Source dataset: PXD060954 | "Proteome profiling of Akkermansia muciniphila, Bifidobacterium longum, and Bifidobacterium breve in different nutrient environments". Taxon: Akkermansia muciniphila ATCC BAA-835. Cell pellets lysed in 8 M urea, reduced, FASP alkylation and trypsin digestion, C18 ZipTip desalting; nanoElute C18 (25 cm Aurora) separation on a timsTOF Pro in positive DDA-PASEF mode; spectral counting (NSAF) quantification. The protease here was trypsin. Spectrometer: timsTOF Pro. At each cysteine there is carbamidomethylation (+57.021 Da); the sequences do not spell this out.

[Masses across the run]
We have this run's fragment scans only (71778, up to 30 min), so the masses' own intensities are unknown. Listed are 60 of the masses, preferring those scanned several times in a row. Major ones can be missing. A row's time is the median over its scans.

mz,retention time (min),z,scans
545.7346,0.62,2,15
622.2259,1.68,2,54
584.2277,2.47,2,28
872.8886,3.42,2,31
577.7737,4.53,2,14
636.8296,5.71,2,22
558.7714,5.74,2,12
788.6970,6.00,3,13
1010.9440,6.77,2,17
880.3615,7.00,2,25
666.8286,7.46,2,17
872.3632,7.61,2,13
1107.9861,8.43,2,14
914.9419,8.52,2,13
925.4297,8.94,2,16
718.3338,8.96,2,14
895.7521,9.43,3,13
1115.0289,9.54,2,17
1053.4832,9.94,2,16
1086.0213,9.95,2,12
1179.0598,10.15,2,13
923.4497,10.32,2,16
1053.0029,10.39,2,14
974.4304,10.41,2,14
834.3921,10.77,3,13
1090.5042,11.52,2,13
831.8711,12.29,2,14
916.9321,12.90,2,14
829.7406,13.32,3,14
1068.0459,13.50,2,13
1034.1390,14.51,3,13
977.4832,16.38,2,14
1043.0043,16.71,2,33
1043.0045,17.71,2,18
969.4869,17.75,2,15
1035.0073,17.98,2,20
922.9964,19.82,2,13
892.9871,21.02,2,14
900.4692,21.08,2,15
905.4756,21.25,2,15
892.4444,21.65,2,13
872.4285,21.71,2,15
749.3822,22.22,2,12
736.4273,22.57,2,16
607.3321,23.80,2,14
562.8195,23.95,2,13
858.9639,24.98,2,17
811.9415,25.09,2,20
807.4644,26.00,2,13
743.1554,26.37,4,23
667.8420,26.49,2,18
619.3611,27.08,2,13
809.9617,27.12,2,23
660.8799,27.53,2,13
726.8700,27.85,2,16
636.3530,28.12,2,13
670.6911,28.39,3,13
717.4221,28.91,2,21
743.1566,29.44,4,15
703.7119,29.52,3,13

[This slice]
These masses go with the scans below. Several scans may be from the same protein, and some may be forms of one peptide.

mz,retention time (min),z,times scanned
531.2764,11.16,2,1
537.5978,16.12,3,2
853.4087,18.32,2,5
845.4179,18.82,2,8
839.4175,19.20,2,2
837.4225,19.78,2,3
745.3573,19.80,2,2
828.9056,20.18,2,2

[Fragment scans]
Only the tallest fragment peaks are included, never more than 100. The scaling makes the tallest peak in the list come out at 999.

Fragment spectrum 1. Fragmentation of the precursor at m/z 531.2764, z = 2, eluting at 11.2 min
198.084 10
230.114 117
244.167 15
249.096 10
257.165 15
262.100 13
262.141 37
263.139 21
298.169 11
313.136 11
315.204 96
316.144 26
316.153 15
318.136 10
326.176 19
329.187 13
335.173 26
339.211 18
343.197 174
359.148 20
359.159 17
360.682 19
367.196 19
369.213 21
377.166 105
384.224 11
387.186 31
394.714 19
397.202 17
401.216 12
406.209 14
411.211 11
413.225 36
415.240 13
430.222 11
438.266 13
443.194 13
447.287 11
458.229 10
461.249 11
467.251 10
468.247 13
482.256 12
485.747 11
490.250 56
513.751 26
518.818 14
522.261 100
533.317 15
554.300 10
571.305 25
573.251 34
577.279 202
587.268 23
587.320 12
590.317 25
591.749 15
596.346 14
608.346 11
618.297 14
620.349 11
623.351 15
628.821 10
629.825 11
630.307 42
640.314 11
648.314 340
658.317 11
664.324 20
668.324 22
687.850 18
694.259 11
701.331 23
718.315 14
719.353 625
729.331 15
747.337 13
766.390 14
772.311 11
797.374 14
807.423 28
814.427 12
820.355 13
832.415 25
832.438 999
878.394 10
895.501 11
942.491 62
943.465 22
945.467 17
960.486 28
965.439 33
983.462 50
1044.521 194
What each peak is: 262.141 [y2 +DK], 377.166 [y3 +D], 490.250 [y4 +I], 577.279 [y5 +S], 648.314 [y6 +A], 719.353 [y7 +A], 832.438 [y8 +L], 960.486 [y9 +Q], 230.114 [b2 +TQ], 343.197 [b3 +L], 359.159 [y3-H2O], 630.307 [y6-H2O], 316.153 [y6-NH3^2], 814.427 [y8-H2O], 942.491 [y9-H2O], 943.465 [y9-NH3], 326.176 [b3-NH3], 397.202 [b4-NH3], 468.247 [b5-NH3], 554.300 [b6-H2O], 315.204 [a3], 384.224 [int. QLAA], 387.186 [int. ASID]
Best candidate: TQLAASIDDK 0.99
Source protein: Rubrerythrin diiron-binding domain-containing protein (Amuc_2056, B2UP95)

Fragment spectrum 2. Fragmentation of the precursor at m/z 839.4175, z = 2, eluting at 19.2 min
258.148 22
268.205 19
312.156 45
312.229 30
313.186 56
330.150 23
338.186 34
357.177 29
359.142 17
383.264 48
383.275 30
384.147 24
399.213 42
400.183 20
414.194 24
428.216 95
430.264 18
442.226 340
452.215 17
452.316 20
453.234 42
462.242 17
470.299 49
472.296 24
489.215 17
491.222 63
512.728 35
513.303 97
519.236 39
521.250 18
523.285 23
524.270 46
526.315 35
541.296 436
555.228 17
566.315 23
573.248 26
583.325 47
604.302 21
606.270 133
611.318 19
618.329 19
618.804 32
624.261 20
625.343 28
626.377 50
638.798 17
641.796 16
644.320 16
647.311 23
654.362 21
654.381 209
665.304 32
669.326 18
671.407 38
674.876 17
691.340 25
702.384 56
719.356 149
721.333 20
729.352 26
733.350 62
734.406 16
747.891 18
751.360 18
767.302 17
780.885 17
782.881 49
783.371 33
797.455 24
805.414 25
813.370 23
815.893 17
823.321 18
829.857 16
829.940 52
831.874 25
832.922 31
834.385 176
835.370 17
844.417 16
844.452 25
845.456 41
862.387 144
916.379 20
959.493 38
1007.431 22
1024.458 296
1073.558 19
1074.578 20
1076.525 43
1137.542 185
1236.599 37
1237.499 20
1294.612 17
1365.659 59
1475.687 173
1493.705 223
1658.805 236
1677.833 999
What each peak is: 519.236 [y4], 606.270 [y5 +S], 719.356 [y6 +I], 834.385 [y7 +D], 1024.458 [y8 +W(kyn)], 512.728 [y8^2], 1137.542 [y9 +L], 1236.599 [y10 +V], 618.804 [y10^2], 1365.659 [y11 +E], 1493.705 [y12 +Q], 782.881 [y13^2 +A], 313.186 [b3 +LAQ], 442.226 [b4 +E], 541.296 [b5 +V], 654.381 [b6 +L], 844.452 [b7 +W(kyn)], 959.493 [b8 +D], 258.148 [y2-H2O], 1007.431 [y8-NH3], 1475.687 [y12-H2O], 523.285 [b5-H2O], 524.270 [b5-NH3], 513.303 [a5], 1677.833 [prec], 357.177 [int. QEV], 428.216 [int. AQEV]
Best candidate: LAQEVLW(kyn)DISNEEK 0.90
Source protein: Rubrerythrin diiron-binding domain-containing protein (Amuc_2056, B2UP95)

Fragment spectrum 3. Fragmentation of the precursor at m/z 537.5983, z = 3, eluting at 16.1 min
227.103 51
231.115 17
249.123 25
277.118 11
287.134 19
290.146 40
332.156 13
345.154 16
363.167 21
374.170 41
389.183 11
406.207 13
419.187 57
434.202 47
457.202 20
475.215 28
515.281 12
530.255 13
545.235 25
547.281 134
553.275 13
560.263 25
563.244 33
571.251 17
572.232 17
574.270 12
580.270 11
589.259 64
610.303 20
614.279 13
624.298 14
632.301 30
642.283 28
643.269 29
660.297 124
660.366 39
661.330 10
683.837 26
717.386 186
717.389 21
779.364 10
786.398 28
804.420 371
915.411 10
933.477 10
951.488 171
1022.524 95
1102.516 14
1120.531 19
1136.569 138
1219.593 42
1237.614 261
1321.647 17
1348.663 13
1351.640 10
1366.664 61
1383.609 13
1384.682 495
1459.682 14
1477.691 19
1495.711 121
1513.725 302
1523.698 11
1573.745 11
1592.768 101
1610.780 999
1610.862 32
What each peak is: 290.146 [y2 +DR], 419.187 [y3 +E], 547.281 [y4 +K], 660.366 [y5 +L], 717.389 [y6 +G], 804.420 [y7 +S], 951.488 [y8 +F], 1022.524 [y9 +A], 1136.569 [y10 +N], 1237.614 [y11 +T], 1384.682 [y12 +F], 1513.725 [y13 +E], 227.103 [b2 +PE], 374.170 [b3 +F], 475.215 [b4 +T], 589.259 [b5 +N], 660.297 [b6 +A], 1321.647 [b12], 530.255 [y4-NH3], 933.477 [y8-H2O], 1219.593 [y11-H2O], 610.303 [y11-H2O^2], 1366.664 [y12-H2O], 683.837 [y12-H2O^2], 1495.711 [y13-H2O], 571.251 [b5-H2O], 572.232 [b5-NH3], 642.283 [b6-H2O], 643.269 [b6-NH3], 632.301 [a6], 1610.780 [prec], 249.123 [int. FT], 277.118 [int. EF], 287.134 [int. TNA], 345.154 [int. FTN-H2O], 363.167 [int. FTN], 434.202 [int. FTNA]
Best candidate: PEFTNAFSGLKEDR 0.99
Source protein: Rubrerythrin diiron-binding domain-containing protein (Amuc_2056, B2UP95)

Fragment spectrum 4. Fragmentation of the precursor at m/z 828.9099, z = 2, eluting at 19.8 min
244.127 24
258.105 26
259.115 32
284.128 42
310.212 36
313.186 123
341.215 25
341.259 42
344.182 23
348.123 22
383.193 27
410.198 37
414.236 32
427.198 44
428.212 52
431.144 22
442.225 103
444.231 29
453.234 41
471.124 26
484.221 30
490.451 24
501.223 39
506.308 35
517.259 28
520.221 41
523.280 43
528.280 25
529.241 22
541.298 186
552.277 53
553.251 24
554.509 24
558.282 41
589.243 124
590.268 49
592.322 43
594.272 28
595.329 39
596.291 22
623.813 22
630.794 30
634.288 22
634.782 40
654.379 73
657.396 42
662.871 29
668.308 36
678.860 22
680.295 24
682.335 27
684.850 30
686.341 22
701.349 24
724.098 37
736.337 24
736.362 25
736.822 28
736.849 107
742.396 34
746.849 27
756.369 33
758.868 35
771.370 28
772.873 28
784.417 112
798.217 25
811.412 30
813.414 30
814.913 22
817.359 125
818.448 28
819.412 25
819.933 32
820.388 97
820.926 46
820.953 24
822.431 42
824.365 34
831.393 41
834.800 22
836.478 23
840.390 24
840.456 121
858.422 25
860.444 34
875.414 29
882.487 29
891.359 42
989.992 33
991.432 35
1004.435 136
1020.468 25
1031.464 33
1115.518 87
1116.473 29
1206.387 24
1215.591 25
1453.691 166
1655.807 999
What each peak is: 589.243 [y5], 817.359 [y7 +DI], 1215.591 [y10 +VLW], 736.849 [y12^2 +QE], 313.186 [b3 +LAQ], 442.225 [b4 +E], 541.298 [b5 +V], 654.379 [b6 +L], 840.456 [b7 +W], 523.280 [b5-H2O], 414.236 [a4], 820.388 [prec-NH3^2], 428.212 [int. AQEV], 528.280 [int. EVLW]
Best candidate: LAQEVLWDISN(-nh3)EEK 0.30
Source protein: Rubrerythrin diiron-binding domain-containing protein (Amuc_2056, B2UP95), if the peptide is right

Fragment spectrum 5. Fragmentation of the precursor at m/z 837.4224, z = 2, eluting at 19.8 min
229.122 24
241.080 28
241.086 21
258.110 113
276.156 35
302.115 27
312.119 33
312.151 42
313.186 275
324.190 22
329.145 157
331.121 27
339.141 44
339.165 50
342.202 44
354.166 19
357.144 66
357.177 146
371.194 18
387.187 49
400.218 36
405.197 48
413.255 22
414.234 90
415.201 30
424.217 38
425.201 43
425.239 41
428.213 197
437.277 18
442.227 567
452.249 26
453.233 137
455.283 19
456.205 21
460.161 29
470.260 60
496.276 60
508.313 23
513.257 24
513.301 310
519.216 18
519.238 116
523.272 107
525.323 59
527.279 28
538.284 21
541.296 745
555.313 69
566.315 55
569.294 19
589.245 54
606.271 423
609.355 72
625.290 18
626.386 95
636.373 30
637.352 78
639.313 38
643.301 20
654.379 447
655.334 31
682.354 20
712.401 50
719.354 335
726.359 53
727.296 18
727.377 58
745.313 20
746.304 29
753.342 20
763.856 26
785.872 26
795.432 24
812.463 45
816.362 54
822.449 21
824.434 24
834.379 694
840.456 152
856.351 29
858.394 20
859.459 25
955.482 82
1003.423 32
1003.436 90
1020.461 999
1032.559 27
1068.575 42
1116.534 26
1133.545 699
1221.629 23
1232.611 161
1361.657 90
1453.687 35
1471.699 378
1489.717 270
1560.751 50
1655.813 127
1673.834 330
Against scan 2, this peptide measures about 3.99 Da lighter. Shared peaks include that scan's b3, b4, b5, b6, y4, y5, y6 and y7. Moved by the same mass: scan 2's b7 to 840.456, b8 to 955.482, y8 to 1020.461, y9 to 1133.545, y10 to 1232.611.
What each peak is: 276.156 [y2 +EK], 405.197 [y3 +E], 519.238 [y4 +N], 606.271 [y5 +S], 719.354 [y6 +I], 834.379 [y7 +D], 1020.461 [y8 +W], 1133.545 [y9 +L], 1232.611 [y10 +V], 1361.657 [y11 +E], 1489.717 [y12 +Q], 1560.751 [y13 +A], 313.186 [b3 +LAQ], 442.227 [b4 +E], 541.296 [b5 +V], 654.379 [b6 +L], 840.456 [b7 +W], 955.482 [b8 +D], 1068.575 [b9 +I], 387.187 [y3-H2O], 589.245 [y5-NH3], 816.362 [y7-H2O], 1003.436 [y8-NH3], 1471.699 [y12-H2O], 424.217 [b4-H2O], 425.201 [b4-NH3], 636.373 [b6-H2O], 637.352 [b6-NH3], 822.449 [b7-H2O], 414.234 [a4], 513.301 [a5], 626.386 [a6], 812.463 [a7], 1673.834 [prec], 324.190 [int. EVL-H2O], 329.145 [int. AQE], 331.121 [int. SNE], 339.165 [int. QEV-H2O], 342.202 [int. EVL], 357.177 [int. QEV], 428.213 [int. AQEV], 470.260 [int. QEVL]
Best candidate: LAQEVLWDISNEEK 0.99
Source protein: Rubrerythrin diiron-binding domain-containing protein (Amuc_2056, B2UP95)

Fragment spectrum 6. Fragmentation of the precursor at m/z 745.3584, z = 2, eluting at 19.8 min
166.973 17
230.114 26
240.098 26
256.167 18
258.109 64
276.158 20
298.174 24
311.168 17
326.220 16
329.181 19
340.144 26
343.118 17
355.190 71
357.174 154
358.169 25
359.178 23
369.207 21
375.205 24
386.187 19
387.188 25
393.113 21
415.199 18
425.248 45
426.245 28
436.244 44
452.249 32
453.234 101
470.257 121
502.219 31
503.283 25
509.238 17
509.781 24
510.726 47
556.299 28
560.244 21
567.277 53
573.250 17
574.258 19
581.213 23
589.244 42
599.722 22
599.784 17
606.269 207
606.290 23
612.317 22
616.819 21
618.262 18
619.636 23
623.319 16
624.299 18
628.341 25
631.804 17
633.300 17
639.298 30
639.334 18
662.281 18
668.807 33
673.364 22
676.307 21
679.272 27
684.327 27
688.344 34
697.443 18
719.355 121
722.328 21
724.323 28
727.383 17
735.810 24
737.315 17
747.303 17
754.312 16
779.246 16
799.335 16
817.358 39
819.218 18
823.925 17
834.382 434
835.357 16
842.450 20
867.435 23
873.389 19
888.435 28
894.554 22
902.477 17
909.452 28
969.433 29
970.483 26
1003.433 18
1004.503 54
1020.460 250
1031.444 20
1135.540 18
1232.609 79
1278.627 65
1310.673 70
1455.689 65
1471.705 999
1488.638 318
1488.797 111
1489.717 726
Against scan 5, this peptide measures about 184.13 Da lighter. The peaks in common include scan 5's y2, y5, y6, y7, y8 and y10. Moved by the same mass: scan 5's b5 to 357.174 (b3 here), b6 to 470.257 (b4 here).
What each peak is: 276.158 [y2 +EK], 606.269 [y5 +SNE], 719.355 [y6 +I], 834.382 [y7 +D], 1020.460 [y8 +W], 510.726 [y8^2], 567.277 [y9^2 +L], 1232.609 [y10 +V], 616.819 [y10^2], 258.109 [b2 +QE], 357.174 [b3 +V], 470.257 [b4 +L], 387.188 [y3-H2O], 502.219 [y4-NH3], 589.244 [y5-NH3], 817.358 [y7-NH3], 1003.433 [y8-NH3], 240.098 [b2-H2O], 340.144 [b3-NH3], 452.249 [b4-H2O], 453.234 [b4-NH3], 867.435 [b7-NH3], 230.114 [a2], 329.181 [a3], 1489.717 [prec], 415.199 [int. LWD]
Best candidate: QEVLWDISNEEK 0.99
Source protein: Rubrerythrin diiron-binding domain-containing protein (Amuc_2056, B2UP95)

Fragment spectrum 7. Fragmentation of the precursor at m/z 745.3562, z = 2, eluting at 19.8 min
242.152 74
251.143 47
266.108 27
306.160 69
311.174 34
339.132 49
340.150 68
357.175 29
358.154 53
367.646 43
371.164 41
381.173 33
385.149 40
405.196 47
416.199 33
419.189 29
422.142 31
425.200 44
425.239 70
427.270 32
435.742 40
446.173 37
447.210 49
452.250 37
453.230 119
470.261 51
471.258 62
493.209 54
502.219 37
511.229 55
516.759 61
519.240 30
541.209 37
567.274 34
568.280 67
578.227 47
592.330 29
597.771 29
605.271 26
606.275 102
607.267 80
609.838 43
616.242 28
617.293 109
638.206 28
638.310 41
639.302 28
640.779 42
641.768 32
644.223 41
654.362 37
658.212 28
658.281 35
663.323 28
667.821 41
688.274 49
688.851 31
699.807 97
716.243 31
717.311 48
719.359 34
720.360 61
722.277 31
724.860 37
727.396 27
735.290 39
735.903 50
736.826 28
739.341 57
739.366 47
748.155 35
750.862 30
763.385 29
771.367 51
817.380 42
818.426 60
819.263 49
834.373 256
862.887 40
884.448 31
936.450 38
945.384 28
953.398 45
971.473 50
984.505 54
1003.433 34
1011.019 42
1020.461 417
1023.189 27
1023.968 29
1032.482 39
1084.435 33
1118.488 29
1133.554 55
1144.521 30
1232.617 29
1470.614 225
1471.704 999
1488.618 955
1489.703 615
Same precursor as scan 6 and at about the same time. Shared peaks include that scan's b3, b4, y5, y6, y7, y8, y9^2 and y10.
What each peak is: 405.196 [y3 +EEK], 519.240 [y4 +N], 606.275 [y5 +S], 719.359 [y6 +I], 834.373 [y7 +D], 1020.461 [y8 +W], 1133.554 [y9 +L], 567.274 [y9^2], 1232.617 [y10 +V], 357.175 [b3 +QEV], 470.261 [b4 +L], 771.367 [b6 +WD], 884.448 [b7 +I], 971.473 [b8 +S], 502.219 [y4-NH3], 1003.433 [y8-NH3], 340.150 [b3-NH3], 452.250 [b4-H2O], 453.230 [b4-NH3], 639.302 [b5-NH3]
Best candidate: QEVLWDISNEEK 0.99
Source protein: Rubrerythrin diiron-binding domain-containing protein (Amuc_2056, B2UP95)

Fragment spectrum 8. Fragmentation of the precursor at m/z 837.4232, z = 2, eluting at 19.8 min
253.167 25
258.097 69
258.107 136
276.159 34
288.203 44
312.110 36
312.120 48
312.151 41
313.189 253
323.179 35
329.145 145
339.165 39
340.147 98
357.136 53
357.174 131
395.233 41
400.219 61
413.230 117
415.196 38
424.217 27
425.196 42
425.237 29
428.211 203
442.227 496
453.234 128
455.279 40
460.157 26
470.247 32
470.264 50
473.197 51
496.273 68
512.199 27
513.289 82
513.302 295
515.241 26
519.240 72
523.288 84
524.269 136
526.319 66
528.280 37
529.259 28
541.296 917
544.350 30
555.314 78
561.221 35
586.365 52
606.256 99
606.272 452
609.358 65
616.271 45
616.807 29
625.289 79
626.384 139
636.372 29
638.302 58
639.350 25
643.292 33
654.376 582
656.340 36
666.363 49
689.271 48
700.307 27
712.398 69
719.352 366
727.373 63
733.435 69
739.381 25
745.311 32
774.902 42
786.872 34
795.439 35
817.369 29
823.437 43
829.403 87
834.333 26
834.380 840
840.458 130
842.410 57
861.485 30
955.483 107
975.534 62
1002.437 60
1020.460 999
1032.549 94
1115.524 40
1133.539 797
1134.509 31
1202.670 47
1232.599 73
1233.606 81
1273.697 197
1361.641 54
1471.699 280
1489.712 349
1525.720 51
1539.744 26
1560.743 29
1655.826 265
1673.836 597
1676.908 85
The same precursor as scan 5 and at about the same time. The peaks in common include scan 5's y6, y7, y8, y9, y10, y11, y12 and y13.
What each peak is: 519.240 [y4], 606.272 [y5 +S], 719.352 [y6 +I], 834.380 [y7 +D], 1020.460 [y8 +W], 1133.539 [y9 +L], 1232.599 [y10 +V], 616.807 [y10^2], 1361.641 [y11 +E], 1489.712 [y12 +Q], 1560.743 [y13 +A], 313.189 [b3 +LAQ], 442.227 [b4 +E], 541.296 [b5 +V], 654.376 [b6 +L], 840.458 [b7 +W], 955.483 [b8 +D], 1002.437 [y8-H2O], 1115.524 [y9-H2O], 1471.699 [y12-H2O], 424.217 [b4-H2O], 425.196 [b4-NH3], 523.288 [b5-H2O], 524.269 [b5-NH3], 636.372 [b6-H2O], 823.437 [b7-NH3], 513.302 [a5], 626.384 [a6], 1673.836 [prec], 258.107 [int. QE], 329.145 [int. AQE], 339.165 [int. QEV-H2O], 357.174 [int. QEV], 415.196 [int. LWD], 428.211 [int. AQEV], 528.280 [int. EVLW], 1233.606 [y10 M+1]
Best candidate: LAQEVLWDISNEEK 0.99
Source protein: Rubrerythrin diiron-binding domain-containing protein (Amuc_2056, B2UP95)
Probably mixed in: GASEGAGLGNQFLANIR [z=2] - 288.203 [y2], 473.197 [b6], 586.365 [y5], 733.435 [y6], 861.485 [y7], 975.534 [y8], 1032.549 [y9], 1273.697 [y12]

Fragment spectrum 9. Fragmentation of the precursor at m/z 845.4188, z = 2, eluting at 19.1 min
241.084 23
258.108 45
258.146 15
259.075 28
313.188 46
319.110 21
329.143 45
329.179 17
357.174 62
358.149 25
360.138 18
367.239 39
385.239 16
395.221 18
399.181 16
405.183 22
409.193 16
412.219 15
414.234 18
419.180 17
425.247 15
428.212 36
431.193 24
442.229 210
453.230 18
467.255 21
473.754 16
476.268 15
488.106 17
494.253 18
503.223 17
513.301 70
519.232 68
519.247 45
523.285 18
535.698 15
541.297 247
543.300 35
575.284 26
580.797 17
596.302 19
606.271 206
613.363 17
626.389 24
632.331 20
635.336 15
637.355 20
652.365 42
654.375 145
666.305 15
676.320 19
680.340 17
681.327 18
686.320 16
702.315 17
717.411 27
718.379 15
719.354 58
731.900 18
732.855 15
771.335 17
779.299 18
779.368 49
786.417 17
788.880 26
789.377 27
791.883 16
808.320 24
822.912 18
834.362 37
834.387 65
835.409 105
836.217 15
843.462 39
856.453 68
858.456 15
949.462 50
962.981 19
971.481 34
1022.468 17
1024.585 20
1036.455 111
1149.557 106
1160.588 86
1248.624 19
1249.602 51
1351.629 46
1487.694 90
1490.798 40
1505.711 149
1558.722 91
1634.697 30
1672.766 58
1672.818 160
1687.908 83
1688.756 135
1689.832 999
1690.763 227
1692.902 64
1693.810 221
Relative to scan 8, the neutral mass is about 15.99 Da heavier. Shared peaks include scan 8's b3, b4, b5, b6, y4, y5, y6 and y7. Moved by the same mass: that scan's b7 to 856.453, b8 to 971.481, y8 to 1036.455, y12 to 1505.711.
What each peak is: 519.247 [y4], 606.271 [y5 +S], 719.354 [y6 +I], 834.387 [y7 +D], 1036.455 [y8 +W(ox)], 1149.557 [y9 +L], 575.284 [y9^2], 1248.624 [y10 +V], 1505.711 [y12 +QE], 788.880 [y13^2 +A], 313.188 [b3 +LAQ], 442.229 [b4 +E], 541.297 [b5 +V], 654.375 [b6 +L], 856.453 [b7 +W(ox)], 971.481 [b8 +D], 258.146 [y2-H2O], 1487.694 [y12-H2O], 1558.722 [y13-H2O], 523.285 [b5-H2O], 637.355 [b6-NH3], 414.234 [a4], 513.301 [a5], 626.389 [a6], 1689.832 [prec], 329.143 [int. AQE], 357.174 [int. QEV], 428.212 [int. AQEV], 431.193 [int. LW(ox)D], 789.377 [y13^2 M+1]
Best candidate: LAQEVLW(ox)DISNEEK 0.90
Source protein: Rubrerythrin diiron-binding domain-containing protein (Amuc_2056, B2UP95)

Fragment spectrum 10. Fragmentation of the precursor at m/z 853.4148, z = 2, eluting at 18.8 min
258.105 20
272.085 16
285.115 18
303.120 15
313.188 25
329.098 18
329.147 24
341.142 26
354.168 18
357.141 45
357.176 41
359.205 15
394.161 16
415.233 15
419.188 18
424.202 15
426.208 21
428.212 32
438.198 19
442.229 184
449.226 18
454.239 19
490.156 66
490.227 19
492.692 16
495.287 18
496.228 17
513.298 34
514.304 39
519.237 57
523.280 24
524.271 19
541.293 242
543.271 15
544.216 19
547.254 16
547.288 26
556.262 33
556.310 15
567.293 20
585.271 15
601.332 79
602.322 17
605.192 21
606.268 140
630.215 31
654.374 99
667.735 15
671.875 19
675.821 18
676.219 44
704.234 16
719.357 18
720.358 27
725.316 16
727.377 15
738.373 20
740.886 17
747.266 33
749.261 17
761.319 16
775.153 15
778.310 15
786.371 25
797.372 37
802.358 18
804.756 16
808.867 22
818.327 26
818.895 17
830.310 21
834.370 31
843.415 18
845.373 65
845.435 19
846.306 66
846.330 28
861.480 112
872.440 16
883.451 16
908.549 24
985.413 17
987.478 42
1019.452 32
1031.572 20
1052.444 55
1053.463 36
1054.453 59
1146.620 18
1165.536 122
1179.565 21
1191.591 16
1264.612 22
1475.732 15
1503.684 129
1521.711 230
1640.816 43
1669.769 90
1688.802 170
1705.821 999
Against scan 8, the neutral mass is about 31.98 Da heavier. The peaks in common include that scan's b3, b4, b5, b6, y4, y5, y6 and y7. Shifted by that mass: that scan's b7 to 872.440, b8 to 987.478, y8 to 1052.444, y9 to 1165.536, y12 to 1521.711.
What each peak is: 519.237 [y4], 606.268 [y5 +S], 719.357 [y6 +I], 834.370 [y7 +D], 1052.444 [y8 +W(diox)], 1165.536 [y9 +L], 1264.612 [y10 +V], 1521.711 [y12 +QE], 313.188 [b3 +LAQ], 442.229 [b4 +E], 541.293 [b5 +V], 654.374 [b6 +L], 872.440 [b7 +W(diox)], 987.478 [b8 +D], 1503.684 [y12-H2O], 523.280 [b5-H2O], 524.271 [b5-NH3], 513.298 [a5], 1705.821 [prec], 357.176 [int. QEV], 428.212 [int. AQEV]
Best candidate: LAQEVLW(diox)DISNEEK 0.90
Source protein: Rubrerythrin diiron-binding domain-containing protein (Amuc_2056, B2UP95)

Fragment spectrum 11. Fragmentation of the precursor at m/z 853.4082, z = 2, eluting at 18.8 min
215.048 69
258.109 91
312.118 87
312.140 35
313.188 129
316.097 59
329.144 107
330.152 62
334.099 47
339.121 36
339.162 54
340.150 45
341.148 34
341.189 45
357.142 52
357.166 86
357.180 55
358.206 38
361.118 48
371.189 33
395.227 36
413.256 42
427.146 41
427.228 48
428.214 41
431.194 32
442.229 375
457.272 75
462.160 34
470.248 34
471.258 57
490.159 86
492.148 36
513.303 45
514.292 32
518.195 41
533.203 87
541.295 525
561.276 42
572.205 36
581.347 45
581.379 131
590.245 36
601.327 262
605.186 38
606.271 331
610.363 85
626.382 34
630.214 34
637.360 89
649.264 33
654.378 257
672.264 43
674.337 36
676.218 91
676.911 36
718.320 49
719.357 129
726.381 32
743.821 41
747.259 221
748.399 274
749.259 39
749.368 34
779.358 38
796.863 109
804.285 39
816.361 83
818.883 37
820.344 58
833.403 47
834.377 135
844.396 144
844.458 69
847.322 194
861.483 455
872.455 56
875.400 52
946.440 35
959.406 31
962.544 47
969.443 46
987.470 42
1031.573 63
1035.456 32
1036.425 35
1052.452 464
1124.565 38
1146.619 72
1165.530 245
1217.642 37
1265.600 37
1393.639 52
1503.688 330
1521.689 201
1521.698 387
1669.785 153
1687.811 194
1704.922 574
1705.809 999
Same precursor as scan 10 and at about the same time. Recurring here: that scan's b7, b8, y5, y6, y7, y8, y9 and y12.
What each peak is: 606.271 [y5], 719.357 [y6 +I], 834.377 [y7 +D], 1052.452 [y8 +W(diox)], 1165.530 [y9 +L], 1393.639 [y11 +EV], 1521.698 [y12 +Q], 796.863 [y13^2 +A], 313.188 [b3 +LAQ], 442.229 [b4 +E], 541.295 [b5 +V], 654.378 [b6 +L], 872.455 [b7 +W(diox)], 987.470 [b8 +D], 816.361 [y7-H2O], 1503.688 [y12-H2O], 637.360 [b6-NH3], 513.303 [a5], 626.382 [a6], 844.458 [a7], 844.396 [prec-H2O^2], 1705.809 [prec], 329.144 [int. AQE], 428.214 [int. AQEV]
Best candidate: LAQEVLW(diox)DISNEEK 0.90
Source protein: Rubrerythrin diiron-binding domain-containing protein (Amuc_2056, B2UP95)

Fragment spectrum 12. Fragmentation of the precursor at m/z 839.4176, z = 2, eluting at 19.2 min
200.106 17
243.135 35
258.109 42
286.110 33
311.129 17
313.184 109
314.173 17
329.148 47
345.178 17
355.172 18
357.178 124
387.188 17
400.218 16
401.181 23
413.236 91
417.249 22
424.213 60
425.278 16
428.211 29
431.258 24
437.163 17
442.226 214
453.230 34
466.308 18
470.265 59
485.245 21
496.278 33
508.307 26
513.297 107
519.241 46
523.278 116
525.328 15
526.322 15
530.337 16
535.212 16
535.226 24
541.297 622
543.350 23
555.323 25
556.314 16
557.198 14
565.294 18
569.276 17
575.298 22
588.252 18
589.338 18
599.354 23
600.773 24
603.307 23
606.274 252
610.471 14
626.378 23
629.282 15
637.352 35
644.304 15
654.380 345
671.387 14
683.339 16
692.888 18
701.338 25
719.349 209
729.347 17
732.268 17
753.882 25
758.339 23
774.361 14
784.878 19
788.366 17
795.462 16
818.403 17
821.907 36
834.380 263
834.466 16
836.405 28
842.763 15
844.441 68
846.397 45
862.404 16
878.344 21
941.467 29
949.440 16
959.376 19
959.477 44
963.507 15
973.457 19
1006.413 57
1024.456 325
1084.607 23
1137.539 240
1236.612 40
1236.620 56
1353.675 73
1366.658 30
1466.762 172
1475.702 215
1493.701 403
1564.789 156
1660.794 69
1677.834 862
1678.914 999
The same precursor as scan 2 and at about the same time. Recurring here: scan 2's y4, y5, y6, y7, y8, y9, y10 and y12.
What each peak is: 519.241 [y4], 606.274 [y5 +S], 719.349 [y6 +I], 834.380 [y7 +D], 1024.456 [y8 +W(kyn)], 1137.539 [y9 +L], 569.276 [y9^2], 1236.612 [y10 +V], 683.339 [y11^2 +E], 1493.701 [y12 +Q], 313.184 [b3 +LAQ], 442.226 [b4 +E], 541.297 [b5 +V], 654.380 [b6 +L], 844.441 [b7 +W(kyn)], 959.477 [b8 +D], 387.188 [y3-H2O], 588.252 [y5-H2O], 701.338 [y6-H2O], 1475.702 [y12-H2O], 774.361 [y13-NH3^2], 424.213 [b4-H2O], 523.278 [b5-H2O], 637.352 [b6-NH3], 941.467 [b8-H2O], 1677.834 [prec], 258.109 [int. QE], 329.148 [int. AQE], 357.178 [int. QEV], 428.211 [int. AQEV]
Best candidate: LAQEVLW(kyn)DISNEEK 0.90
Source protein: Rubrerythrin diiron-binding domain-containing protein (Amuc_2056, B2UP95)

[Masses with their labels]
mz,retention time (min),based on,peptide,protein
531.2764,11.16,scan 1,TQLAASIDDK,Rubrerythrin diiron-binding domain-containing protein (B2UP95)
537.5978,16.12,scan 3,PEFTNAFSGLKEDR,Rubrerythrin diiron-binding domain-containing protein (B2UP95)
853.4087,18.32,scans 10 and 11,LAQEVLW(diox)DISNEEK,Rubrerythrin diiron-binding domain-containing protein (B2UP95)
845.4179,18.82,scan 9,LAQEVLW(ox)DISNEEK,Rubrerythrin diiron-binding domain-containing protein (B2UP95)
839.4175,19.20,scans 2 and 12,LAQEVLW(kyn)DISNEEK,Rubrerythrin diiron-binding domain-containing protein (B2UP95)
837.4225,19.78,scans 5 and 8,LAQEVLWDISNEEK,Rubrerythrin diiron-binding domain-containing protein (B2UP95)
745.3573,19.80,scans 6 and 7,QEVLWDISNEEK,Rubrerythrin diiron-binding domain-containing protein (B2UP95)
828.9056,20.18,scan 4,LAQEVLWDISN(-nh3)EEK (only a guess),"Rubrerythrin diiron-binding domain-containing protein (B2UP95), if the peptide is right"

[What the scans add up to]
- Scans 1, 2, 3, 5, 6, 7, 8, 9, 10, 11 and 12: 4 peptides of Rubrerythrin diiron-binding domain-containing protein (Amuc_2056, B2UP95). These scans cover residues 11-24 and 50-73 of its 123 residues. Scan 4 may belong here too.